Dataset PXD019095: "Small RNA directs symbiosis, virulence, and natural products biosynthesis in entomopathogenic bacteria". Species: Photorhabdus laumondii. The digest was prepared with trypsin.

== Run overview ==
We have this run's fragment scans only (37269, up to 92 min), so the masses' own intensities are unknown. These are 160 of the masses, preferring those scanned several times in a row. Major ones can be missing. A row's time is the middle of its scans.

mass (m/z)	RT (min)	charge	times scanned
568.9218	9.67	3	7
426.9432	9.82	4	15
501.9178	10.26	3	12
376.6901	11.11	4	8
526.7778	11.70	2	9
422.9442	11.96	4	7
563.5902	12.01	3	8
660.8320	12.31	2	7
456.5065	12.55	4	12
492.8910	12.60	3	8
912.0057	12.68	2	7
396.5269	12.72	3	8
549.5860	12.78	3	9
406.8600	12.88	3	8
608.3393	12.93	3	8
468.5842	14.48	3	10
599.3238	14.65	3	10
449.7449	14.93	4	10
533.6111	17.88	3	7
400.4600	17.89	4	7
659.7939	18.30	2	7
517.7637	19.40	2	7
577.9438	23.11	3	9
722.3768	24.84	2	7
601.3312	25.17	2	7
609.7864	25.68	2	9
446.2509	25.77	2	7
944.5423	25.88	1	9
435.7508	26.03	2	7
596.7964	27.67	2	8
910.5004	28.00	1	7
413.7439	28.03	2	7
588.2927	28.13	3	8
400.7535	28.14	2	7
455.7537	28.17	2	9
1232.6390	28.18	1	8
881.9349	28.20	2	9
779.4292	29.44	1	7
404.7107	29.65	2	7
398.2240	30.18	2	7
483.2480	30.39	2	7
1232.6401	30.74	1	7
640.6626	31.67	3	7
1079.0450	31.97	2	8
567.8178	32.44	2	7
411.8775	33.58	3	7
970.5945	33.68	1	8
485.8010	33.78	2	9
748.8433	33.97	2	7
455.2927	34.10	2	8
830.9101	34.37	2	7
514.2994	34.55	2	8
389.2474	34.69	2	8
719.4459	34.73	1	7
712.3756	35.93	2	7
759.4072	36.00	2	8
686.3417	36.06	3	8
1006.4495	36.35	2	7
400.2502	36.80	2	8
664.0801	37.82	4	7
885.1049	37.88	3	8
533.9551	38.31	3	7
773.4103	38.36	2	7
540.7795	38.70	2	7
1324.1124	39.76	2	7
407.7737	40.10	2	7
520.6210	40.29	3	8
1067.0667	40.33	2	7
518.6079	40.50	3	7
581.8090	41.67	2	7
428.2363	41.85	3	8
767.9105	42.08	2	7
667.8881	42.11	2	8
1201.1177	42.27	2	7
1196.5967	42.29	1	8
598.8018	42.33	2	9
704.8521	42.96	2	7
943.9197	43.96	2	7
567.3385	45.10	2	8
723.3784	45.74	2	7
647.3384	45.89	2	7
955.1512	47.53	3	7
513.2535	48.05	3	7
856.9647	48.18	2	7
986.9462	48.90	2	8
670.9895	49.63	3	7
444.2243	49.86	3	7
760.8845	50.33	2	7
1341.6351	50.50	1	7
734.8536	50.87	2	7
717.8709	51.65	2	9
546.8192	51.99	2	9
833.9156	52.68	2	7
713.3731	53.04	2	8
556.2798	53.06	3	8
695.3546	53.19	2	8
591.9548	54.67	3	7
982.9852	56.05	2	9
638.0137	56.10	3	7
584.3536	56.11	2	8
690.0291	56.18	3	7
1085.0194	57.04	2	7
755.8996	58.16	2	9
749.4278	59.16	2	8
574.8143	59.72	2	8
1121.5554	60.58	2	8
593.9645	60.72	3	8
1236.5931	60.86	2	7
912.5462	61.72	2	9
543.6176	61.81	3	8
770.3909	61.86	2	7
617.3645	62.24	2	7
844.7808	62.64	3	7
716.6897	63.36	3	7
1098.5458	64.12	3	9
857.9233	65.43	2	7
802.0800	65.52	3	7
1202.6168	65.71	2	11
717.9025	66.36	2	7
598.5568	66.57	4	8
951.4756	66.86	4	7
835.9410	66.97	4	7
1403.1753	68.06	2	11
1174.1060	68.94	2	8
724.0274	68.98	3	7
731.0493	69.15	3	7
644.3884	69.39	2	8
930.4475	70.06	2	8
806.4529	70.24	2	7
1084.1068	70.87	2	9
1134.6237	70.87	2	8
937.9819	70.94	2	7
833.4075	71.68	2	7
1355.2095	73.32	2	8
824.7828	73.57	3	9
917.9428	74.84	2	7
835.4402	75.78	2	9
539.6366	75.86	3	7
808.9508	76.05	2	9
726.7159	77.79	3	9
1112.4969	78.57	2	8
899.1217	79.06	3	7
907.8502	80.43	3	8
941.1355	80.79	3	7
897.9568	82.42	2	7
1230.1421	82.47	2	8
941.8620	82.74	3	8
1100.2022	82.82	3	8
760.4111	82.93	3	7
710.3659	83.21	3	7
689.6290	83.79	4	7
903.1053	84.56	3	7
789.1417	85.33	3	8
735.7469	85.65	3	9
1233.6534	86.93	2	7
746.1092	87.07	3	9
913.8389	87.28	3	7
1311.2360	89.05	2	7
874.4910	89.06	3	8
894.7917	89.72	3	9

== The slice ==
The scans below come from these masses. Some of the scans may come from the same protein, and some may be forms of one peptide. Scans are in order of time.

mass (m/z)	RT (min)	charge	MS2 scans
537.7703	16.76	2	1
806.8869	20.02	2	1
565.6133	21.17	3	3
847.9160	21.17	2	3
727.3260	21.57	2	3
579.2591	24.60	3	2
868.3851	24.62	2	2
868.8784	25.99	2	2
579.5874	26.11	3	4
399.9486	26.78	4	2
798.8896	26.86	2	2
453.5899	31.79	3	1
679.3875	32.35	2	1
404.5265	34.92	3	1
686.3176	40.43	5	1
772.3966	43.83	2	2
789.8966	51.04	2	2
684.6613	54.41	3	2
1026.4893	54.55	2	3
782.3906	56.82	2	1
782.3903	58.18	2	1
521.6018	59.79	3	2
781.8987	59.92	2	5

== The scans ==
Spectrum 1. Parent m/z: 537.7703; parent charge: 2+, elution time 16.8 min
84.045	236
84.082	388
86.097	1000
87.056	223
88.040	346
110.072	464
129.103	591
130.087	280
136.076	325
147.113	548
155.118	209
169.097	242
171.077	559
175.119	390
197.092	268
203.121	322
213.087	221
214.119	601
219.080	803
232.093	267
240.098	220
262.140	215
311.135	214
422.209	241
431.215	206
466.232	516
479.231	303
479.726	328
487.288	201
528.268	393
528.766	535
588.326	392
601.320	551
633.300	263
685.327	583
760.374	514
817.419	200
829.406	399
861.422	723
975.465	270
Proposed sequence: VNTGDYHIR, probability 99%
From: Methionine aminopeptidase (map, A0A6L9JJZ3)
Explained peaks:
ion	m/z
imm L/I	86.097
imm N	87.056
imm D	88.040
imm H	110.072
imm Y	136.076
y1+	175.119
b2-NH3+	197.092
b2+	214.119
y7-H2O++	422.209
y7++	431.215
y8-H2O++	479.231
y8-NH3++	479.726
precursor-H2O++	528.766
y4+	588.326
y6+	760.374
y7+	861.422
y8+	975.465

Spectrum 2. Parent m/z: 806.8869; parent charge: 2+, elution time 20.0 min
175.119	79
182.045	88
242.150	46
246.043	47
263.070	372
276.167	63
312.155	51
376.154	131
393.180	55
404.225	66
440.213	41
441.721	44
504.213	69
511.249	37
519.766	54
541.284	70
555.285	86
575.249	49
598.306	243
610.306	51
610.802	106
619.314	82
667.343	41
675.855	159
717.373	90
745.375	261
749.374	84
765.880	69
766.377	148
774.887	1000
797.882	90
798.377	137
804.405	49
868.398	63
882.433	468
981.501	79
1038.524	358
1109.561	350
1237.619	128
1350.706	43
Proposed sequence: DM[Oxidation]LQAGVHFGHQTR, probability 99%
From: Small ribosomal subunit protein uS2 (rpsB, Q7N8P7)
Explained peaks:
ion	m/z
y1+	175.119
int LQ	242.150
b2+	263.070
y2+	276.167
b3-CH4SO+	312.155
b3+	376.154
y3+	404.225
b4-CH4SO+	440.213
y7++	441.721
b4+	504.213
y9-NH3++	511.249
y9++	519.766
y4+	541.284
y10++	555.285
b5+	575.249
y5+	598.306
y11-H2O++	610.306
y11-NH3++	610.802
y11++	619.314
y12-NH3++	667.343
y12++	675.855
y13-CH4SO++	717.373
y6+	745.375
y13++	749.374
precursor-CH4SO++	774.887
precursor-H2O++	797.882
precursor-NH3++	798.377
b8-CH4SO+	804.405
b8+	868.398
y7+	882.433
y8+	981.501
y9+	1038.524
y10+	1109.561
y11+	1237.619
y12+	1350.706

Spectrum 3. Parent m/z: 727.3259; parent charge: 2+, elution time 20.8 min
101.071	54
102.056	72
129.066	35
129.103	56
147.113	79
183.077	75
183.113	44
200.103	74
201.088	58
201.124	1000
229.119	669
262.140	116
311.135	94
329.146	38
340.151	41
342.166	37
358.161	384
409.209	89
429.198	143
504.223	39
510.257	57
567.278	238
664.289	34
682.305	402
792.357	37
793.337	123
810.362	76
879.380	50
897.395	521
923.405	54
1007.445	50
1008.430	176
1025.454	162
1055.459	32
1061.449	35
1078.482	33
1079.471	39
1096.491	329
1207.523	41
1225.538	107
Proposed sequence: DLEAQSQDGTFDK, probability 99%
From: Small ribosomal subunit protein uS2 (rpsB, Q7N8P7)
Explained peaks:
ion	m/z
imm Q	101.071
imm E	102.056
y1-H2O+	129.103
y1+	147.113
int EA-H2O	183.077
int AQ	200.103
int EA	201.088
a2+	201.124
b2+	229.119
y2+	262.140
int EAQ-H2O	311.135
int EAQ	329.146
b3-H2O+	340.151
b3+	358.161
y3+	409.209
b4+	429.198
y9-H2O++	504.223
y4+	510.257
y5+	567.278
y6-H2O+	664.289
y6+	682.305
y7-H2O+	792.357
y7-NH3+	793.337
y7+	810.362
y8-H2O+	879.380
y8+	897.395
y9-H2O+	1007.445
y9-NH3+	1008.430
y9+	1025.454
y10-H2O+	1078.482
y10-NH3+	1079.471
y10+	1096.491
y11-H2O+	1207.523
y11+	1225.538

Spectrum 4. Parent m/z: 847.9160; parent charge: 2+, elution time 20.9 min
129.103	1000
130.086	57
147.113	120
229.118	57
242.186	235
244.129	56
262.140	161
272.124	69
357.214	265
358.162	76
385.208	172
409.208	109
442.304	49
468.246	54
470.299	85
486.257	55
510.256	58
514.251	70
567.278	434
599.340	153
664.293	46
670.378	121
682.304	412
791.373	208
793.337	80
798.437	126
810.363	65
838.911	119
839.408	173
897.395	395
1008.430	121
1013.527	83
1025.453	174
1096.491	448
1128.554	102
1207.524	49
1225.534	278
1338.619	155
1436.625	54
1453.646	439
Against scan 3, the neutral mass is about 241.18 Da heavier. Recurring here: that scan's y4+, y5+, y6+, y7+, y8+, y9+, y10+ and y11+. Shifted by that mass: that scan's b2+ to 470.299 (b4+ here), b3+ to 599.340 (b5+ here), b4+ to 670.378 (b6+ here).
Proposed sequence: LKDLEAQSQDGTFDK, probability 99%
From: Small ribosomal subunit protein uS2 (rpsB, Q7N8P7)
Explained peaks:
ion	m/z
y1-H2O+	129.103
y1-NH3+	130.086
y1+	147.113
int DL	229.118
b2+	242.186
y2-H2O+	244.129
y2+	262.140
b3+	357.214
int DLE	358.162
y3+	409.208
a4+	442.304
b4+	470.299
int KDLE	486.257
y4+	510.256
y5+	567.278
b5+	599.340
y6-H2O+	664.293
b6+	670.378
y6+	682.304
y14++	791.373
y7-NH3+	793.337
b7+	798.437
y7+	810.363
precursor-H2O++	838.911
precursor-NH3++	839.408
y8+	897.395
y9-NH3+	1008.430
b9+	1013.527
y9+	1025.453
y10+	1096.491
b10+	1128.554
y11-H2O+	1207.524
y11+	1225.534
y12+	1338.619
y13-NH3+	1436.625
y13+	1453.646

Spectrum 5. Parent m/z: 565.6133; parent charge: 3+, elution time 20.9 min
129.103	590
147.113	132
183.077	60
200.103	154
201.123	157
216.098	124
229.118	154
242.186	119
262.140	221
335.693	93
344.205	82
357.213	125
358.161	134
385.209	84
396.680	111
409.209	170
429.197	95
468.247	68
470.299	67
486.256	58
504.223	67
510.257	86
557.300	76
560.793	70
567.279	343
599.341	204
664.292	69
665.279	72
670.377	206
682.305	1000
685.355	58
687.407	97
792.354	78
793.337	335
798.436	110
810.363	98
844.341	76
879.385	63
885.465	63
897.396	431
Same neutral mass as scan 4, in a different charge state and at about the same time. Shared peaks include scan 4's y1+, y2+, y3+, y4+, y5+, y6+, y7+ and y8+.
Proposed sequence: LKDLEAQSQDGTFDK, probability 99%
From: Small ribosomal subunit protein uS2 (rpsB, Q7N8P7)
Explained peaks:
ion	m/z
y1-H2O+	129.103
y1+	147.113
int AQ	200.103
int DL-CO	201.123
int QS	216.098
int DL	229.118
b2+	242.186
y2+	262.140
b6++	335.693
b3+	357.213
int DLE	358.161
y7-H2O++	396.680
y3+	409.209
int DLEA	429.197
b4+	470.299
int KDLE	486.256
y9-H2O++	504.223
y4+	510.257
y5+	567.279
b5+	599.341
y6-H2O+	664.292
y6-NH3+	665.279
b6+	670.377
y6+	682.305
y7-H2O+	792.354
y7-NH3+	793.337
b7+	798.436
y7+	810.363
y8-H2O+	879.385
b8+	885.465
y8+	897.396

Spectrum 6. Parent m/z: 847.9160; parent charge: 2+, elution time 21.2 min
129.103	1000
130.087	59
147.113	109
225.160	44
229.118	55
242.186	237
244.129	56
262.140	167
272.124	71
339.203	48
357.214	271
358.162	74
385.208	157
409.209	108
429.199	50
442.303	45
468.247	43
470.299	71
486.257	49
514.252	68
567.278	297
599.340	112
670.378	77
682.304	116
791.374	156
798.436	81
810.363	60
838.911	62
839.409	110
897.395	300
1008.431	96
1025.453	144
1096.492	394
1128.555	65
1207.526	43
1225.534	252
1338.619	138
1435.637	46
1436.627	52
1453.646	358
The same precursor as scan 4 and at about the same time. Recurring here: that scan's y7+, y8+, y9+, y10+, y11+, y12+, y13+ and y14++.
Proposed sequence: LKDLEAQSQDGTFDK, probability 99%
From: Small ribosomal subunit protein uS2 (rpsB, Q7N8P7)
Explained peaks:
ion	m/z
y1-H2O+	129.103
y1-NH3+	130.087
y1+	147.113
b2-NH3+	225.160
int DL	229.118
b2+	242.186
y2-H2O+	244.129
y2+	262.140
b3-H2O+	339.203
b3+	357.214
int DLE	358.162
y3+	409.209
int DLEA	429.199
a4+	442.303
b4+	470.299
int KDLE	486.257
y5+	567.278
b5+	599.340
b6+	670.378
y6+	682.304
y14++	791.374
b7+	798.436
y7+	810.363
precursor-H2O++	838.911
precursor-NH3++	839.409
y8+	897.395
y9-NH3+	1008.431
y9+	1025.453
y10+	1096.492
b10+	1128.555
y11-H2O+	1207.526
y11+	1225.534
y12+	1338.619
y13-H2O+	1435.637
y13-NH3+	1436.627
y13+	1453.646

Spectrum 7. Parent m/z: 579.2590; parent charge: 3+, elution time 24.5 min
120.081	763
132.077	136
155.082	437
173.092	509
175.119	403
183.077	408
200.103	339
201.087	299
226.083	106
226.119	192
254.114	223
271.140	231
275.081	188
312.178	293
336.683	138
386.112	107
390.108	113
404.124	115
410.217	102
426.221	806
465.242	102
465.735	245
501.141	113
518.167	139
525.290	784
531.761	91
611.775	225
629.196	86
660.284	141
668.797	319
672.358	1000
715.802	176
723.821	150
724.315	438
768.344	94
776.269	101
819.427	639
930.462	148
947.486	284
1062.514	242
Proposed sequence: EAAQNC[Carbamidomethyl]DQFFVNHR, probability 99%
From: Small ribosomal subunit protein uS2 (rpsB, Q7N8P7)
Explained peaks:
ion	m/z
imm F	120.081
a2+	173.092
y1+	175.119
b2-H2O+	183.077
int AQ	200.103
b2+	201.087
b3-H2O+	254.114
int AAQ	271.140
int NC[Carbamidomethyl]	275.081
y2+	312.178
y5++	336.683
int NC[Carbamidomethyl]D	390.108
int C[Carbamidomethyl]DQ	404.124
y6++	410.217
y3+	426.221
y7-NH3++	465.735
int QNC[Carbamidomethyl]D	518.167
y4+	525.290
y8++	531.761
y9++	611.775
y10-NH3++	660.284
y10++	668.797
y5+	672.358
y11-H2O++	723.821
y11-NH3++	724.315
y12++	768.344
y6+	819.427
y7-NH3+	930.462
y7+	947.486
y8+	1062.514

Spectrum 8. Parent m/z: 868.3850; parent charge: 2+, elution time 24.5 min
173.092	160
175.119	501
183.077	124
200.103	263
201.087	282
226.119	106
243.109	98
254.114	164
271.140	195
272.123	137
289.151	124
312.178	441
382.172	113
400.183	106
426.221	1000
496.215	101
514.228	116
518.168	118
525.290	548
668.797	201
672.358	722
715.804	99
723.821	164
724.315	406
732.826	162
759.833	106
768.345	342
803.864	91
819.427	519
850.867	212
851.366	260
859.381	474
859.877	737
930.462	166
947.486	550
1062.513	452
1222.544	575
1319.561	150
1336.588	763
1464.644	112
Same neutral mass as scan 7, in a different charge state and at about the same time. The peaks in common include that scan's y3+, y4+, y5+, y6+, y7+, y8+, y10++ and y12++.
Proposed sequence: EAAQNC[Carbamidomethyl]DQFFVNHR, probability 99%
From: Small ribosomal subunit protein uS2 (rpsB, Q7N8P7)
Explained peaks:
ion	m/z
a2+	173.092
y1+	175.119
b2-H2O+	183.077
int AQ	200.103
b2+	201.087
int QN	243.109
b3-H2O+	254.114
int AAQ	271.140
b3+	272.123
y2+	312.178
b4-H2O+	382.172
b4+	400.183
y3+	426.221
b5-H2O+	496.215
b5+	514.228
int QNC[Carbamidomethyl]D	518.168
y4+	525.290
y10++	668.797
y5+	672.358
y11-H2O++	723.821
y11-NH3++	724.315
y11++	732.826
y12-NH3++	759.833
y12++	768.345
y13++	803.864
y6+	819.427
precursor-H2O++	859.381
precursor-NH3++	859.877
y7-NH3+	930.462
y7+	947.486
y8+	1062.513
y9+	1222.544
y10-NH3+	1319.561
y10+	1336.588
y11+	1464.644

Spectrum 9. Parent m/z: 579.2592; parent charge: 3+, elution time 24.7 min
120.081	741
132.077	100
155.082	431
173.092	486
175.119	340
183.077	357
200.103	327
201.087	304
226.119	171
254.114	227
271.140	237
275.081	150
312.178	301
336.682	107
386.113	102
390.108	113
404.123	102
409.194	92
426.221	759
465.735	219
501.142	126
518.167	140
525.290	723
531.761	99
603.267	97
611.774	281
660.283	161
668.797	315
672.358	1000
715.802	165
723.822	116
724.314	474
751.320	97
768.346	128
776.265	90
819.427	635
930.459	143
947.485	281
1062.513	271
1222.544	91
The same neutral mass as scan 8, at another charge and at about the same time. The peaks in common include scan 8's y4+, y5+, y6+, y7+, y8+, y9+, y10++ and y12++.
Proposed sequence: EAAQNC[Carbamidomethyl]DQFFVNHR, probability 99%
From: Small ribosomal subunit protein uS2 (rpsB, Q7N8P7)
Explained peaks:
ion	m/z
imm F	120.081
a2+	173.092
y1+	175.119
b2-H2O+	183.077
int AQ	200.103
b2+	201.087
b3-H2O+	254.114
int AAQ	271.140
int NC[Carbamidomethyl]	275.081
y2+	312.178
y5++	336.682
int NC[Carbamidomethyl]D	390.108
int C[Carbamidomethyl]DQ	404.123
y3-NH3+	409.194
y3+	426.221
y7-NH3++	465.735
int QNC[Carbamidomethyl]D	518.167
y4+	525.290
y8++	531.761
y9-NH3++	603.267
y9++	611.774
y10-NH3++	660.283
y10++	668.797
y5+	672.358
y11-H2O++	723.822
y11-NH3++	724.314
y12++	768.346
y6+	819.427
y7-NH3+	930.459
y7+	947.485
y8+	1062.513
y9+	1222.544

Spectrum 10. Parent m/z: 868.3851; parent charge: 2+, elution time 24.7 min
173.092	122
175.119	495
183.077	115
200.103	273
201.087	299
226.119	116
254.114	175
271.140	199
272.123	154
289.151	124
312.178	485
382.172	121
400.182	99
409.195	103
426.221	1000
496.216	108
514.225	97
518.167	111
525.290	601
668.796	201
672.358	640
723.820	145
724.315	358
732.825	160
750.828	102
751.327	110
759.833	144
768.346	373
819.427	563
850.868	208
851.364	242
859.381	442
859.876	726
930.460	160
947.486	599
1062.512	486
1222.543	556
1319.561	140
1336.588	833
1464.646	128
Same neutral mass as scan 9, at another charge and at about the same time. Shared peaks include scan 9's y4+, y5+, y6+, y7+, y8+, y9+, y10++ and y12++.
Proposed sequence: EAAQNC[Carbamidomethyl]DQFFVNHR, probability 99%
From: Small ribosomal subunit protein uS2 (rpsB, Q7N8P7)
Explained peaks:
ion	m/z
a2+	173.092
y1+	175.119
b2-H2O+	183.077
int AQ	200.103
b2+	201.087
b3-H2O+	254.114
int AAQ	271.140
b3+	272.123
y2+	312.178
b4-H2O+	382.172
b4+	400.182
y3-NH3+	409.195
y3+	426.221
b5-H2O+	496.216
b5+	514.225
int QNC[Carbamidomethyl]D	518.167
y4+	525.290
y10++	668.796
y5+	672.358
y11-H2O++	723.820
y11-NH3++	724.315
y11++	732.825
y12-NH3++	759.833
y12++	768.346
y6+	819.427
precursor-H2O++	859.381
precursor-NH3++	859.876
y7-NH3+	930.460
y7+	947.486
y8+	1062.512
y9+	1222.543
y10-NH3+	1319.561
y10+	1336.588
y11+	1464.646

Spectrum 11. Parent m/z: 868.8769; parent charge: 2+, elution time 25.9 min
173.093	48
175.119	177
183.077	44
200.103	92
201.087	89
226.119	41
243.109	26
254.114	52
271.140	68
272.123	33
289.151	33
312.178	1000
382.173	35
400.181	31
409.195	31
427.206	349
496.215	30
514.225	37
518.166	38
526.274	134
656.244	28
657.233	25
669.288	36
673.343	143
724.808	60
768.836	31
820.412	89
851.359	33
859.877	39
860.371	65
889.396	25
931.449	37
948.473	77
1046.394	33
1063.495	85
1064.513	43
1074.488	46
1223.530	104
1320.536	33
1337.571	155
Relative to scan 9, this peptide measures about 0.98 Da heavier. Shared peaks include scan 9's b2+, y1+ and y2+. Shifted by that mass: that scan's y3+ to 427.206, y4+ to 526.274, y5+ to 673.343, y6+ to 820.412, y7+ to 948.473.
Proposed sequence: EAAQNC[Carbamidomethyl]DQFFVN[Deamidated]HR, probability 99%
From: Small ribosomal subunit protein uS2 (rpsB, Q7N8P7)
Explained peaks:
ion	m/z
a2+	173.093
y1+	175.119
b2-H2O+	183.077
int AQ	200.103
b2+	201.087
int QN	243.109
b3-H2O+	254.114
int AAQ	271.140
b3+	272.123
y2+	312.178
b4-H2O+	382.173
b4+	400.181
y3-H2O+	409.195
y3+	427.206
b5-H2O+	496.215
b5+	514.225
int QNC[Carbamidomethyl]D	518.166
y4+	526.274
b6-H2O+	656.244
b6-NH3+	657.233
y10++	669.288
y5+	673.343
y11-NH3++	724.808
y12++	768.836
y6+	820.412
precursor-H2O++	859.877
precursor-NH3++	860.371
y7-NH3+	931.449
y7+	948.473
b9-H2O+	1046.394
y8+	1063.495
y8+ isotope	1064.513
y9+	1223.530
y10-NH3+	1320.536
y10+	1337.571

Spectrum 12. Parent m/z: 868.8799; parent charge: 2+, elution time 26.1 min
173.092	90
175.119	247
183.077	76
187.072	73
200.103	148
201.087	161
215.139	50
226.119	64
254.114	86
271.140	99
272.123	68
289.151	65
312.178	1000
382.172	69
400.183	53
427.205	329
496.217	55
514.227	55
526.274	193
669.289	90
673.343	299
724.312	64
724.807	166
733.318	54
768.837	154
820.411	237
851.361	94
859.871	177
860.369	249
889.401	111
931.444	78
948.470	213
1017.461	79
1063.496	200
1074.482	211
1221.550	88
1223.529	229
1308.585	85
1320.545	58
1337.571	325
The same precursor as scan 11 and at about the same time. Recurring here: scan 11's y5+, y6+, y7+, y8+, y9+, y10+, y10++ and y12++.
Proposed sequence: EAAQNC[Carbamidomethyl]DQFFVN[Deamidated]HR, probability 99%
From: Small ribosomal subunit protein uS2 (rpsB, Q7N8P7)
Explained peaks:
ion	m/z
a2+	173.092
y1+	175.119
b2-H2O+	183.077
int AQ	200.103
b2+	201.087
b3-H2O+	254.114
int AAQ	271.140
b3+	272.123
y2+	312.178
b4-H2O+	382.172
b4+	400.183
y3+	427.205
b5-H2O+	496.217
b5+	514.227
y4+	526.274
y10++	669.289
y5+	673.343
y11-H2O++	724.312
y11-NH3++	724.807
y11++	733.318
y12++	768.837
y6+	820.411
precursor-H2O++	859.871
precursor-NH3++	860.369
y7-NH3+	931.444
y7+	948.470
y8+	1063.496
y9+	1223.529
y10-NH3+	1320.545
y10+	1337.571

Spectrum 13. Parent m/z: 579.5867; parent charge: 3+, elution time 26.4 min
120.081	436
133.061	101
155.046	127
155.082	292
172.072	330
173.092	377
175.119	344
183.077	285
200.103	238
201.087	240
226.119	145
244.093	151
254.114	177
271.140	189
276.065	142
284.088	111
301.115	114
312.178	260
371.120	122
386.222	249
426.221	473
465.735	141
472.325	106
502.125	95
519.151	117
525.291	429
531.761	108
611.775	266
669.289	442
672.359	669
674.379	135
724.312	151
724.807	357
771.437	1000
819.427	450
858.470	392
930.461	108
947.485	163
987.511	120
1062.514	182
The same neutral mass as scan 11, in a different charge state. A modification may sit on another residue here, which would move the fragments between the two sites. The peaks in common include scan 11's b2+, y1+, y2+ and y10++.
Proposed sequence: EAAQN[Deamidated]C[Carbamidomethyl]DQFFVNHR, probability 85% / none of these, probability 15%
From: Small ribosomal subunit protein uS2 (rpsB, Q7N8P7)
Explained peaks:
ion	m/z
imm F	120.081
a2+	173.092
y1+	175.119
b2-H2O+	183.077
int AQ	200.103
b2+	201.087
int QN[Deamidated]	244.093
b3-H2O+	254.114
int AAQ	271.140
int N[Deamidated]C[Carbamidomethyl]	276.065
y2+	312.178
y3+	426.221
y7-NH3++	465.735
int QN[Deamidated]C[Carbamidomethyl]D	519.151
y4+	525.291
y8++	531.761
y9++	611.775
y10++	669.289
y5+	672.359
y11-H2O++	724.312
y11-NH3++	724.807
y6+	819.427
y7-NH3+	930.461
y7+	947.485
y8+	1062.514

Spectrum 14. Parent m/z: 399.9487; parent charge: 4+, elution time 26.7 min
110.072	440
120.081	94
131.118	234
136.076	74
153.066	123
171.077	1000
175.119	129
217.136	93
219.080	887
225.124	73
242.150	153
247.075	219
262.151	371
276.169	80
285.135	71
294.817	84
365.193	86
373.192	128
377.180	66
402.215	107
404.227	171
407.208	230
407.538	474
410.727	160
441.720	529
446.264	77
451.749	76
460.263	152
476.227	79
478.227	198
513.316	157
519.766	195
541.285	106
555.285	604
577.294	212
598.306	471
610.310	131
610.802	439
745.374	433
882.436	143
Against scan 2, this peptide measures about 15.99 Da lighter. Recurring here: scan 2's y3+, y4+, y5+, y6+, y7+, y7++, y9++ and y10++. Shifted by that mass: that scan's b2+ to 247.075.
Proposed sequence: DMLQAGVHFGHQTR, probability 99%
From: Small ribosomal subunit protein uS2 (rpsB, Q7N8P7)
Explained peaks:
ion	m/z
imm H	110.072
imm F	120.081
y1+	175.119
a2+	219.080
int LQ	242.150
b2+	247.075
y2+	276.169
int HF	285.135
y7+++	294.817
int AGVH	365.193
y6++	373.192
y3+	404.227
y7++	441.720
y9++	519.766
y4+	541.285
y10++	555.285
y5+	598.306
y11-H2O++	610.310
y11-NH3++	610.802
y6+	745.374
y7+	882.436

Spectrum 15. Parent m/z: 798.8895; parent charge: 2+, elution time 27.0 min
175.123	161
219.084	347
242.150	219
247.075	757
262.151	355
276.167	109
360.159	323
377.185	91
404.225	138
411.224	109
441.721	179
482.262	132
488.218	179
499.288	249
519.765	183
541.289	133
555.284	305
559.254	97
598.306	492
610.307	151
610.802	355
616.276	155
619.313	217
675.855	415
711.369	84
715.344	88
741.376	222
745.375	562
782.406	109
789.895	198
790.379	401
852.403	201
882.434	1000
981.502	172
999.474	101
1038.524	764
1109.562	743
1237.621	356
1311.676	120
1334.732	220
Same neutral mass as scan 14, in a different charge state and at about the same time. The peaks in common include that scan's y3+, y4+, y5+, y6+, y7+, y7++, y9++ and y10++.
Proposed sequence: DMLQAGVHFGHQTR, probability 99%
From: Small ribosomal subunit protein uS2 (rpsB, Q7N8P7)
Explained peaks:
ion	m/z
int LQ	242.150
b2+	247.075
y2+	276.167
b3+	360.159
y3+	404.225
y7++	441.721
b4+	488.218
y9++	519.765
y4+	541.289
y10++	555.284
b5+	559.254
y5+	598.306
y11-H2O++	610.307
y11-NH3++	610.802
b6+	616.276
y11++	619.313
y12++	675.855
b7+	715.344
y13++	741.376
y6+	745.375
precursor-NH3++	790.379
b8+	852.403
y7+	882.434
y8+	981.502
b9+	999.474
y9+	1038.524
y10+	1109.562
y11+	1237.621

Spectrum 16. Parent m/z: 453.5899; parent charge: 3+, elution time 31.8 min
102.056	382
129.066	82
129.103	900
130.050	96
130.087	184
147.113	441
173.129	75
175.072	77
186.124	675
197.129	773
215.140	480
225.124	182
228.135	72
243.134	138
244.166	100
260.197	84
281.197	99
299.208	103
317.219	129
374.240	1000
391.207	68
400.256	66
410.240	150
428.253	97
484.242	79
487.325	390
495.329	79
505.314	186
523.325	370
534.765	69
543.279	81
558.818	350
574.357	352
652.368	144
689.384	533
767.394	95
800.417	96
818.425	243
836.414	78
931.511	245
Proposed sequence: ELGKLEN[Deamidated]SLGGIK, probability 99%
From: Small ribosomal subunit protein uS2 (rpsB, Q7N8P7)
Explained peaks:
ion	m/z
a1+	102.056
y1-H2O+	129.103
y1-NH3+	130.087
y1+	147.113
int GK	186.124
a2+	215.140
b2-H2O+	225.124
int LGG	228.135
b2+	243.134
y5++	244.166
y2+	260.197
y3-H2O+	299.208
y3+	317.219
y4+	374.240
a4+	400.256
b4-H2O+	410.240
b4+	428.253
y5+	487.325
b5-H2O+	523.325
y11++	558.818
y6+	574.357
b6-H2O+	652.368
y7+	689.384
b7-H2O+	767.394
y8-H2O+	800.417
y8+	818.425
y9+	931.511

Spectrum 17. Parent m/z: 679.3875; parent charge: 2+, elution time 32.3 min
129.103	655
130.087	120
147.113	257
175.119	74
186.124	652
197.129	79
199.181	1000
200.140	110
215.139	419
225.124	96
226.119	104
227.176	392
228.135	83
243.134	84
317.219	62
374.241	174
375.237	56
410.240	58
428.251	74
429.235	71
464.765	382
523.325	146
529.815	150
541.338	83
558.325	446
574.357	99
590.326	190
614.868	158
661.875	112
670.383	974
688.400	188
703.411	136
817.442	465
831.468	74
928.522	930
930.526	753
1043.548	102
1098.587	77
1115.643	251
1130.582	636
Relative to scan 16, this peptide measures about 0.99 Da lighter. Recurring here: scan 16's b2+, b4+, y1+, y3+, y4+ and y6+. Moved by the same mass, divided by the ion's charge: that scan's y7+ to 688.400, y8+ to 817.442, y9+ to 930.526, y11++ to 558.325.
Proposed sequence: ELGKLENSLGGIK, probability 99%
From: Small ribosomal subunit protein uS2 (rpsB, Q7N8P7)
Explained peaks:
ion	m/z
y1-H2O+	129.103
y1-NH3+	130.087
y1+	147.113
int GK	186.124
a2+	215.139
b2-H2O+	225.124
int LGG	228.135
b2+	243.134
y3+	317.219
y4+	374.241
y4+ isotope	375.237
b4-H2O+	410.240
b4+	428.251
b5-H2O+	523.325
y10++	529.815
b5+	541.338
y11++	558.325
y6+	574.357
y12++	614.868
b6+	670.383
y7+	688.400
y8+	817.442
y9+	930.526
b11+	1098.587
y11+	1115.643

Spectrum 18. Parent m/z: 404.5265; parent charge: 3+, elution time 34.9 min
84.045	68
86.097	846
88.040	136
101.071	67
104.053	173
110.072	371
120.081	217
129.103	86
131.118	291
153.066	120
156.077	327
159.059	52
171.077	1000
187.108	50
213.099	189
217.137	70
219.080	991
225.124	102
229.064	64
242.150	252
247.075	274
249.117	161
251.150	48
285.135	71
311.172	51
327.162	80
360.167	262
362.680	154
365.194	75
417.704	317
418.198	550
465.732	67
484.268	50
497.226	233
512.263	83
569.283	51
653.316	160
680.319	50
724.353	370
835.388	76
Relative to scan 15, this peptide measures about 385.21 Da lighter. Shared peaks include scan 15's b2+. Moved by the same mass, divided by the ion's charge: that scan's y4+ to 156.077 (y1+ here), y5+ to 213.099 (y2+ here), y7+ to 497.226 (y4+ here), y7++ to 249.117 (y4++ here), y9+ to 653.316 (y6+ here).
Proposed sequence: DMLQAGVHFGH, probability 99%
From: Small ribosomal subunit protein uS2 (rpsB, Q7N8P7)
Explained peaks:
ion	m/z
imm Q-NH3	84.045
imm L/I	86.097
a1+	88.040
imm Q	101.071
imm M	104.053
imm H	110.072
imm F	120.081
y1+	156.077
y2+	213.099
a2+	219.080
b2-H2O+	229.064
int LQ	242.150
b2+	247.075
y4++	249.117
int HF	285.135
y6++	327.162
y7++	362.680
int AGVH	365.194
b8-H2O++	417.704
b8-NH3++	418.198
y4+	497.226
y6+	653.316
y7+	724.353

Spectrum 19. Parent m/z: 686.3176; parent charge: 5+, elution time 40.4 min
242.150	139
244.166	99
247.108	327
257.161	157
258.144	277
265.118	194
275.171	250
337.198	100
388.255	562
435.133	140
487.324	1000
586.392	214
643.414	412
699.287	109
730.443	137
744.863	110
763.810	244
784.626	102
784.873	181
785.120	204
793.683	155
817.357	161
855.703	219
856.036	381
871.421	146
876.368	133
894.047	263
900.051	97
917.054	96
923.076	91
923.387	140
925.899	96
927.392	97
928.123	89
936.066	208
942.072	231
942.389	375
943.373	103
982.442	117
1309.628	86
Proposed sequence: EYC[Carbamidomethyl]GHGIGAGFHEEPQVLHYDADDSGVVLQK, probability 90%
From: Methionine aminopeptidase (map, A0A6L9JJZ3)
Explained peaks:
ion	m/z
int LQ	242.150
y4++	244.166
y2-H2O+	257.161
y2-NH3+	258.144
a2+	265.118
y2+	275.171
y3+	388.255
b3-H2O+	435.133
y4+	487.324
y5+	586.392
y6+	643.414
b13-H2O++	699.287
y7+	730.443
b14-H2O++	763.810
b16-H2O++	876.368
b24+++	900.051
b17-H2O++	925.899
b18-H2O++	982.442
y12+	1309.628

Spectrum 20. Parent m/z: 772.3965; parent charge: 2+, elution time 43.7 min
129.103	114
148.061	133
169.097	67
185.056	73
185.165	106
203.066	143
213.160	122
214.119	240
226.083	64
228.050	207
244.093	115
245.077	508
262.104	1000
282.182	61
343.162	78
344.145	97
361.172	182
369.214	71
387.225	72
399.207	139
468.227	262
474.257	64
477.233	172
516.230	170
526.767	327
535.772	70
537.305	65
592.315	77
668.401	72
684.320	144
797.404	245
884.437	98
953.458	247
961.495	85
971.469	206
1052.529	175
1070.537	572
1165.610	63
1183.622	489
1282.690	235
Proposed sequence: KEEEPALSSVLVNE, probability 99%
From: Methionine aminopeptidase (map, A0A6L9JJZ3)
Explained peaks:
ion	m/z
y1+	148.061
int PA	169.097
int VL-CO	185.165
int VL	213.160
int VN	214.119
y2-H2O+	244.093
y2-NH3+	245.077
y2+	262.104
int PAL	282.182
y3-H2O+	343.162
y3-NH3+	344.145
y3+	361.172
int PALS	369.214
int LSSV	387.225
b7++	399.207
y4+	474.257
b9-H2O++	477.233
b4+	516.230
b10-H2O++	526.767
b10++	535.772
b11++	592.315
b6+	684.320
b7+	797.404
b8+	884.437
b9-H2O+	953.458
b9+	971.469
b10-H2O+	1052.529
b10+	1070.537
b11-H2O+	1165.610
b11+	1183.622
b12+	1282.690

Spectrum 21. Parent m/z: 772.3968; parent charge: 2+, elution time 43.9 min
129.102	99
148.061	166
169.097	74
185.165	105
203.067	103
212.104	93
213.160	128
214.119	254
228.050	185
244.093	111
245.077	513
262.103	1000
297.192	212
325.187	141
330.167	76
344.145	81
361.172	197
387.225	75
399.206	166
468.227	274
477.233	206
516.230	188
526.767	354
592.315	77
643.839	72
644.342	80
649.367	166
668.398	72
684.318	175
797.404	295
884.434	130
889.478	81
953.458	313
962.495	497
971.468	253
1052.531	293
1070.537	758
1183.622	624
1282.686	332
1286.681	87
Same precursor as scan 20 and at about the same time. The peaks in common include scan 20's b9+, b10+, b11+, b11++, b12+, y1+, y2+ and y3+.
Proposed sequence: KEEEPALSSVLVNE, probability 99%
From: Methionine aminopeptidase (map, A0A6L9JJZ3)
Explained peaks:
ion	m/z
y1+	148.061
int PA	169.097
int VL-CO	185.165
int VL	213.160
int VN	214.119
y2-H2O+	244.093
y2-NH3+	245.077
y2+	262.103
y3-NH3+	344.145
y3+	361.172
int LSSV	387.225
b7++	399.206
b9-H2O++	477.233
b4+	516.230
b10-H2O++	526.767
b11++	592.315
b6+	684.318
b7+	797.404
b8+	884.434
b9-H2O+	953.458
b9+	971.468
b10-H2O+	1052.531
b10+	1070.537
b11+	1183.622
b12+	1282.686

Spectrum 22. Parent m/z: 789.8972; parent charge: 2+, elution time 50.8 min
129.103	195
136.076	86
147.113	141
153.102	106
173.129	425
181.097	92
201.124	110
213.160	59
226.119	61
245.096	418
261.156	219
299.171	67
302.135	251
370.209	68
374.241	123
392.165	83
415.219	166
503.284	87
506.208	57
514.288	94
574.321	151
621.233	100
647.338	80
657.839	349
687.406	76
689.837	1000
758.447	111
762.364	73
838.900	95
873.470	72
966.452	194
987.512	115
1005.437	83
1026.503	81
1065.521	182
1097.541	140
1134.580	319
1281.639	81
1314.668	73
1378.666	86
Proposed sequence: TVPM[Oxidation]FNDALAELNK, probability 99%
From: Small ribosomal subunit protein uS2 (rpsB, Q7N8P7)
Explained peaks:
ion	m/z
y1-H2O+	129.103
y1+	147.113
a2+	173.129
b2+	201.124
int PM[Oxidation]	245.096
y2+	261.156
y3+	374.241
int PM[Oxidation]F	392.165
y4+	503.284
int PM[Oxidation]FN	506.208
y5+	574.321
int PM[Oxidation]FND	621.233
y12-CH4SO++	657.839
y6+	687.406
y12++	689.837
y7+	758.447
y8+	873.470
y9+	987.512
y10+	1134.580
y12-CH4SO+	1314.668
y12+	1378.666
Probable co-eluting peptide: SDVLVVGFDGTGDGIK [z=2] - b3+ 302.135, b4+ 415.219, b5+ 514.288, y7+ 647.338, y8+ 762.364, y10+ 966.452, y11+ 1065.521

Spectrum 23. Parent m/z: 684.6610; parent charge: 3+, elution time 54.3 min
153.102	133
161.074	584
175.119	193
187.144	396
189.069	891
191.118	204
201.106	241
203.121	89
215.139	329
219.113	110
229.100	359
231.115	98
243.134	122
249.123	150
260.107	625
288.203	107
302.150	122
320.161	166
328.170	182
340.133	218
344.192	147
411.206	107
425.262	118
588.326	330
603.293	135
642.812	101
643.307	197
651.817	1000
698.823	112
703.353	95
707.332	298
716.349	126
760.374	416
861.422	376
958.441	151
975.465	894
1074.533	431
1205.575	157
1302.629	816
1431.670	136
Relative to scan 1, the neutral mass is about 977.44 Da heavier. The peaks in common include that scan's y1+, y4+, y6+, y7+ and y8+.
Proposed sequence: GMAFTIEPMVNTGDYHIR, probability 99%
From: Methionine aminopeptidase (map, A0A6L9JJZ3)
Explained peaks:
ion	m/z
a2+	161.074
y1+	175.119
int TI-CO	187.144
b2+	189.069
int AF-CO	191.118
int PM-CO	201.106
int MV-CO	203.121
int TI	215.139
int AF	219.113
int PM	229.100
int MV	231.115
int IE	243.134
int FT	249.123
b3+	260.107
y2+	288.203
int AFT-H2O	302.150
int AFT	320.161
int PMV	328.170
y3+	425.262
y4+	588.326
y10++	603.293
y11-H2O++	642.812
y11-NH3++	643.307
y11++	651.817
y5+	703.353
y12-H2O++	707.332
y6+	760.374
y7+	861.422
y8-NH3+	958.441
y8+	975.465
y9+	1074.533
y10+	1205.575
y11+	1302.629
y12+	1431.670

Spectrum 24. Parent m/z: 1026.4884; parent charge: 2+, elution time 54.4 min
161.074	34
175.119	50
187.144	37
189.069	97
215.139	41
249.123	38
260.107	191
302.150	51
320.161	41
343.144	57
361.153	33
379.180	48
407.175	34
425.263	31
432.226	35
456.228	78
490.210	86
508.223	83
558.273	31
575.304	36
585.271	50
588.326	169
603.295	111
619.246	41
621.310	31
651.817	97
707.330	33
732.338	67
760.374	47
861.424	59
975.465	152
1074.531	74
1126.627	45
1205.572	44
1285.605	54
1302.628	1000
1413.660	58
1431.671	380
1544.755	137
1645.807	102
The same neutral mass as scan 23, at another charge and at about the same time. Recurring here: that scan's y7+, y8+, y9+, y10+, y10++, y11+, y11++ and y12+.
Proposed sequence: GMAFTIEPMVNTGDYHIR, probability 99%
From: Methionine aminopeptidase (map, A0A6L9JJZ3)
Explained peaks:
ion	m/z
a2+	161.074
y1+	175.119
int TI-CO	187.144
b2+	189.069
int TI	215.139
int FT	249.123
b3+	260.107
int AFT-H2O	302.150
int AFT	320.161
a4+	379.180
b4+	407.175
y3+	425.263
b5-H2O+	490.210
b5+	508.223
y4+	588.326
y10++	603.295
b6+	621.310
y11++	651.817
y12-H2O++	707.330
b7-H2O+	732.338
y6+	760.374
y7+	861.424
y8+	975.465
y9+	1074.531
y10+	1205.572
y11-NH3+	1285.605
y11+	1302.628
y12-H2O+	1413.660
y12+	1431.671
y13+	1544.755
y14+	1645.807

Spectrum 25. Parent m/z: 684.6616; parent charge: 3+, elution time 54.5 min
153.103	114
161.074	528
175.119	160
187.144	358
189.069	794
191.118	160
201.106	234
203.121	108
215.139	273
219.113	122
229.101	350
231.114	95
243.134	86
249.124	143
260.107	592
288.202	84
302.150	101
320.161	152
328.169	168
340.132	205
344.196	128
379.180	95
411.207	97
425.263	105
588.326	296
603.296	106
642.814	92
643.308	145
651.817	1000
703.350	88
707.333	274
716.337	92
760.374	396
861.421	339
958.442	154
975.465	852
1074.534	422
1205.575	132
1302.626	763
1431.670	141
The same neutral mass as scan 24, at another charge and at about the same time. Recurring here: scan 24's y7+, y8+, y9+, y10+, y10++, y11+, y11++ and y12+.
Proposed sequence: GMAFTIEPMVNTGDYHIR, probability 99%
From: Methionine aminopeptidase (map, A0A6L9JJZ3)
Explained peaks:
ion	m/z
a2+	161.074
y1+	175.119
int TI-CO	187.144
b2+	189.069
int AF-CO	191.118
int PM-CO	201.106
int MV-CO	203.121
int TI	215.139
int AF	219.113
int PM	229.101
int MV	231.114
int IE	243.134
int FT	249.124
b3+	260.107
y2+	288.202
int AFT-H2O	302.150
int AFT	320.161
int PMV	328.169
y3+	425.263
y4+	588.326
y10++	603.296
y11-H2O++	642.814
y11-NH3++	643.308
y11++	651.817
y5+	703.350
y12-H2O++	707.333
y12++	716.337
y6+	760.374
y7+	861.421
y8-NH3+	958.442
y8+	975.465
y9+	1074.534
y10+	1205.575
y11+	1302.626
y12+	1431.670

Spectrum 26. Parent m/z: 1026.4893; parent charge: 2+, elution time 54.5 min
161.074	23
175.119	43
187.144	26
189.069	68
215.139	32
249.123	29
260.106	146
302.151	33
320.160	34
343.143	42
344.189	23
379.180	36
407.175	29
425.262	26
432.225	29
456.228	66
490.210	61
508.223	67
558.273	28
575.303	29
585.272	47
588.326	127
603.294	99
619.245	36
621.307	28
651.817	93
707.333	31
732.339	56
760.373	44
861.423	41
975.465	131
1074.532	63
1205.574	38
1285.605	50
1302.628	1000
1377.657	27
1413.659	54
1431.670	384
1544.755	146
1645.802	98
The same neutral mass as scan 25, at another charge and at about the same time. Recurring here: that scan's y7+, y8+, y9+, y10+, y10++, y11+, y11++ and y12+.
Proposed sequence: GMAFTIEPMVNTGDYHIR, probability 99%
From: Methionine aminopeptidase (map, A0A6L9JJZ3)
Explained peaks:
ion	m/z
a2+	161.074
y1+	175.119
int TI-CO	187.144
b2+	189.069
int TI	215.139
int FT	249.123
b3+	260.106
int AFT-H2O	302.151
int AFT	320.160
a4+	379.180
b4+	407.175
y3+	425.262
b5-H2O+	490.210
b5+	508.223
y4+	588.326
y10++	603.294
b6+	621.307
y11++	651.817
y12-H2O++	707.333
b7-H2O+	732.339
y6+	760.373
y7+	861.423
y8+	975.465
y9+	1074.532
y10+	1205.574
y11-NH3+	1285.605
y11+	1302.628
y12-H2O+	1413.659
y12+	1431.670
y13+	1544.755
y14+	1645.802

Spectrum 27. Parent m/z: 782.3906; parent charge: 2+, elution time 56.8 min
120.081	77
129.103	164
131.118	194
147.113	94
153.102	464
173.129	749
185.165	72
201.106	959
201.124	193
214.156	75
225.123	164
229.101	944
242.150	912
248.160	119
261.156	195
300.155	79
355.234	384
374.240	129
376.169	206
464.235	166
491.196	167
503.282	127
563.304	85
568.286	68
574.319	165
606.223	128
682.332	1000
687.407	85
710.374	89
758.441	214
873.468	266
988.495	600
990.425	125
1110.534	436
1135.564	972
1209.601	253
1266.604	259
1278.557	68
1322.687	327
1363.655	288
Compared with scan 22, this peptide measures about 15.01 Da lighter. The peaks in common include that scan's y1+, y2+, y3+, y4+, y5+, y6+, y7+ and y8+. Moved by the same mass, divided by the ion's charge: that scan's y12+ to 1363.655, y12++ to 682.332.
Proposed sequence: TVPMFN[Deamidated]DALAELNK, probability 99%
From: Small ribosomal subunit protein uS2 (rpsB, Q7N8P7)
Explained peaks:
ion	m/z
imm F	120.081
y1-H2O+	129.103
y1+	147.113
a2+	173.129
int PM-CO	201.106
b2+	201.124
int PM	229.101
y2+	261.156
int DAL	300.155
y3+	374.240
int PMF	376.169
int PMFN[Deamidated]	491.196
y4+	503.282
y10++	568.286
y5+	574.319
int PMFN[Deamidated]D	606.223
y12++	682.332
y6+	687.407
y7+	758.441
y8+	873.468
y9+	988.495
y10+	1135.564
y11+	1266.604
y12+	1363.655

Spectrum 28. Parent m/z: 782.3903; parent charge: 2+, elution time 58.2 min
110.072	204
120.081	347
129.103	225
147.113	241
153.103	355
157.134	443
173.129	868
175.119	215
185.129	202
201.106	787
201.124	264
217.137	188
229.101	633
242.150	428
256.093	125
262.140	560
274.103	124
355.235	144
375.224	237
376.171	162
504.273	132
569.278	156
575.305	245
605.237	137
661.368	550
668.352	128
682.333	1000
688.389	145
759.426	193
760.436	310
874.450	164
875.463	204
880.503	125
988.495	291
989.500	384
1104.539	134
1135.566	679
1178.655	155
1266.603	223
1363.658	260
Same precursor as scan 27. A modification may sit on another residue here, which would move the fragments between the two sites. Recurring here: that scan's b2+, y1+, y9+, y10+, y11+, y12+ and y12++.
Proposed sequence: TVPMFNDALAELN[Deamidated]K, probability 99%
From: Small ribosomal subunit protein uS2 (rpsB, Q7N8P7)
Explained peaks:
ion	m/z
imm F	120.081
y1-H2O+	129.103
y1+	147.113
int AL-CO	157.134
a2+	173.129
int AL	185.129
int PM-CO	201.106
b2+	201.124
int PM	229.101
y2+	262.140
y3+	375.224
int PMF	376.171
y4+	504.273
y5+	575.305
int PMFND	605.237
y12++	682.333
y6+	688.389
y7+	759.426
y8+	874.450
y9+	988.495
y10+	1135.566
y11+	1266.603
y12+	1363.658

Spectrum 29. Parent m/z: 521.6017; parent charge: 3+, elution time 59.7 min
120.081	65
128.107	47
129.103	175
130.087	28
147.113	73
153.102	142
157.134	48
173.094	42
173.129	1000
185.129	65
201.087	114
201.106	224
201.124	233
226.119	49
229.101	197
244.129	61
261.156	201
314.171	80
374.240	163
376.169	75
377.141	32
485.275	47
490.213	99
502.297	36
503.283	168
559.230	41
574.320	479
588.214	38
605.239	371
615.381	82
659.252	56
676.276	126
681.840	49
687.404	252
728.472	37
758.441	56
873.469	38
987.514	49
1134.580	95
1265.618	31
Against scan 28, this peptide measures about 0.98 Da lighter. The peaks in common include that scan's b2+ and y1+. Moved by the same mass: that scan's y2+ to 261.156, y3+ to 374.240, y4+ to 503.283, y5+ to 574.320, y6+ to 687.404.
Proposed sequence: TVPMFNDALAELNK, probability 99%
From: Small ribosomal subunit protein uS2 (rpsB, Q7N8P7)
Explained peaks:
ion	m/z
imm F	120.081
y1-H2O+	129.103
y1-NH3+	130.087
y1+	147.113
int AL-CO	157.134
int AE-CO	173.094
a2+	173.129
int AL	185.129
int AE	201.087
int PM-CO	201.106
b2+	201.124
int PM	229.101
y2-NH3+	244.129
y2+	261.156
int LAE	314.171
y3+	374.240
int PMF	376.169
int FND	377.141
y4-H2O+	485.275
int PMFN	490.213
y4+	503.283
y5+	574.320
int PMFND	605.239
int PMFNDA	676.276
y12++	681.840
y6+	687.404
y7+	758.441
y8+	873.469
y9+	987.514
y10+	1134.580
y11+	1265.618

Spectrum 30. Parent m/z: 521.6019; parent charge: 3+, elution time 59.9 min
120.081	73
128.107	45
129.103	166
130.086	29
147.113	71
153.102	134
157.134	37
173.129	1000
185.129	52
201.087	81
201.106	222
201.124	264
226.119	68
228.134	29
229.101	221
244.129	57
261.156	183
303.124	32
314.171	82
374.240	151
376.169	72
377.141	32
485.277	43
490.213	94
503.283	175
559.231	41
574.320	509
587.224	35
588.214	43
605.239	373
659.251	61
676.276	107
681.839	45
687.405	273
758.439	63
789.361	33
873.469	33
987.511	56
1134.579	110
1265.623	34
The same precursor as scan 29 and at about the same time. Shared peaks include that scan's y5+, y6+, y7+, y8+, y9+, y10+, y11+ and y12++.
Proposed sequence: TVPMFNDALAELNK, probability 99%
From: Small ribosomal subunit protein uS2 (rpsB, Q7N8P7)
Explained peaks:
ion	m/z
imm F	120.081
y1-H2O+	129.103
y1-NH3+	130.086
y1+	147.113
int AL-CO	157.134
a2+	173.129
int AL	185.129
int AE	201.087
int PM-CO	201.106
b2+	201.124
int LN	228.134
int PM	229.101
y2-NH3+	244.129
y2+	261.156
int LAE	314.171
y3+	374.240
int PMF	376.169
int FND	377.141
y4-H2O+	485.277
int PMFN	490.213
y4+	503.283
y5+	574.320
int PMFND	605.239
int PMFNDA	676.276
y12++	681.839
y6+	687.405
y7+	758.439
y8+	873.469
y9+	987.511
y10+	1134.579
y11+	1265.623

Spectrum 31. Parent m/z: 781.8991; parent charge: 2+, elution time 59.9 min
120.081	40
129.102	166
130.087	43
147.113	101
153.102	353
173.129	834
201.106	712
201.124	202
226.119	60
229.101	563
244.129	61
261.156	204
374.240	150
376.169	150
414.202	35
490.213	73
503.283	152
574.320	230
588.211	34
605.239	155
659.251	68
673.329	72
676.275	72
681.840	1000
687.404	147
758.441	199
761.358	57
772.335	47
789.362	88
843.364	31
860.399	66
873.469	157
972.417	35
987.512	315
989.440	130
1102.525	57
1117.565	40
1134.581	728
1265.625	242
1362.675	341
The same neutral mass as scan 30, at another charge and at about the same time. Recurring here: that scan's y5+, y6+, y7+, y8+, y9+, y10+, y11+ and y12++.
Proposed sequence: TVPMFNDALAELNK, probability 99%
From: Small ribosomal subunit protein uS2 (rpsB, Q7N8P7)
Explained peaks:
ion	m/z
imm F	120.081
y1-H2O+	129.102
y1-NH3+	130.087
y1+	147.113
a2+	173.129
int PM-CO	201.106
b2+	201.124
int PM	229.101
y2-NH3+	244.129
y2+	261.156
y3+	374.240
int PMF	376.169
int NDAL	414.202
int PMFN	490.213
y4+	503.283
y5+	574.320
int PMFND	605.239
y12-NH3++	673.329
int PMFNDA	676.275
y12++	681.840
y6+	687.404
y7+	758.441
y8+	873.469
y9+	987.512
y10+	1134.581
y11+	1265.625
y12+	1362.675

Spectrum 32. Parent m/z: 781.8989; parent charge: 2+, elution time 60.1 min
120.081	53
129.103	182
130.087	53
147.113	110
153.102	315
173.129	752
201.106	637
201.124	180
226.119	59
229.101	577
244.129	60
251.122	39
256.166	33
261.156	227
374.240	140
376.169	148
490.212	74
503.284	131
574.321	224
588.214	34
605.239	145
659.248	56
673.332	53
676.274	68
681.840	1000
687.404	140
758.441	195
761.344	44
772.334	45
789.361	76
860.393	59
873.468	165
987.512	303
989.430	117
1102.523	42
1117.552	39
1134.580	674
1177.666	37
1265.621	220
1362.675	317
Same neutral mass as scan 29, at another charge and at about the same time. The peaks in common include that scan's y5+, y6+, y7+, y8+, y9+, y10+, y11+ and y12++.
Proposed sequence: TVPMFNDALAELNK, probability 99%
From: Small ribosomal subunit protein uS2 (rpsB, Q7N8P7)
Explained peaks:
ion	m/z
imm F	120.081
y1-H2O+	129.103
y1-NH3+	130.087
y1+	147.113
a2+	173.129
int PM-CO	201.106
b2+	201.124
int PM	229.101
y2-NH3+	244.129
int ALA	256.166
y2+	261.156
y3+	374.240
int PMF	376.169
int PMFN	490.212
y4+	503.284
y5+	574.321
int PMFND	605.239
y12-NH3++	673.332
int PMFNDA	676.274
y12++	681.840
y6+	687.404
y7+	758.441
y8+	873.468
y9+	987.512
y10-NH3+	1117.552
y10+	1134.580
y11+	1265.621
y12+	1362.675

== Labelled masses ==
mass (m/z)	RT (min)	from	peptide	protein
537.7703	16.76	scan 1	VNTGDYHIR	map
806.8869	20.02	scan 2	DM[Oxidation]LQAGVHFGHQTR	rpsB
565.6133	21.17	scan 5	LKDLEAQSQDGTFDK	rpsB
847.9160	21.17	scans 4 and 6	LKDLEAQSQDGTFDK	rpsB
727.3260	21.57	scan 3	DLEAQSQDGTFDK	rpsB
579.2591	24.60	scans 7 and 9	EAAQNC[Carbamidomethyl]DQFFVNHR	rpsB
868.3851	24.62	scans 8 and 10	EAAQNC[Carbamidomethyl]DQFFVNHR	rpsB
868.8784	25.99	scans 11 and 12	EAAQNC[Carbamidomethyl]DQFFVN[Deamidated]HR	rpsB
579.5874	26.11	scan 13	EAAQN[Deamidated]C[Carbamidomethyl]DQFFVNHR	rpsB
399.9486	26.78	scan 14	DMLQAGVHFGHQTR	rpsB
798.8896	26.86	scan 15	DMLQAGVHFGHQTR	rpsB
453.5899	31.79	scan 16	ELGKLEN[Deamidated]SLGGIK	rpsB
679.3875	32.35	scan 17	ELGKLENSLGGIK	rpsB
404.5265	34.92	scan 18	DMLQAGVHFGH	rpsB
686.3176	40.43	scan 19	EYC[Carbamidomethyl]GHGIGAGFHEEPQVLHYDADDSGVVLQK	map
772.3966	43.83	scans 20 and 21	KEEEPALSSVLVNE	map
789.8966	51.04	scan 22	TVPM[Oxidation]FNDALAELNK	rpsB
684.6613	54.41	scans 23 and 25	GMAFTIEPMVNTGDYHIR	map
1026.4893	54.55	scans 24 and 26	GMAFTIEPMVNTGDYHIR	map
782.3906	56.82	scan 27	TVPMFN[Deamidated]DALAELNK	rpsB
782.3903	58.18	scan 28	TVPMFNDALAELN[Deamidated]K	rpsB
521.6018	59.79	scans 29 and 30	TVPMFNDALAELNK	rpsB
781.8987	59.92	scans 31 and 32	TVPMFNDALAELNK	rpsB

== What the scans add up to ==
- Scans 1, 19, 20, 21, 23, 24, 25 and 26: 4 peptides of Methionine aminopeptidase (map, A0A6L9JJZ3). These scans cover residues 167-215 and 252-265 of its 265 residues.
- Scans 2, 3, 4, 5, 6, 7, 8, 9, 10, 11, 12, 13, 14, 15, 16, 17, 18, 22, 27, 28, 29, 30, 31 and 32: 7 peptides of Small ribosomal subunit protein uS2 (rpsB, Q7N8P7). These scans cover residues 8-21, 46-59, 82-95, 114-128 and 140-152 of its 241 residues.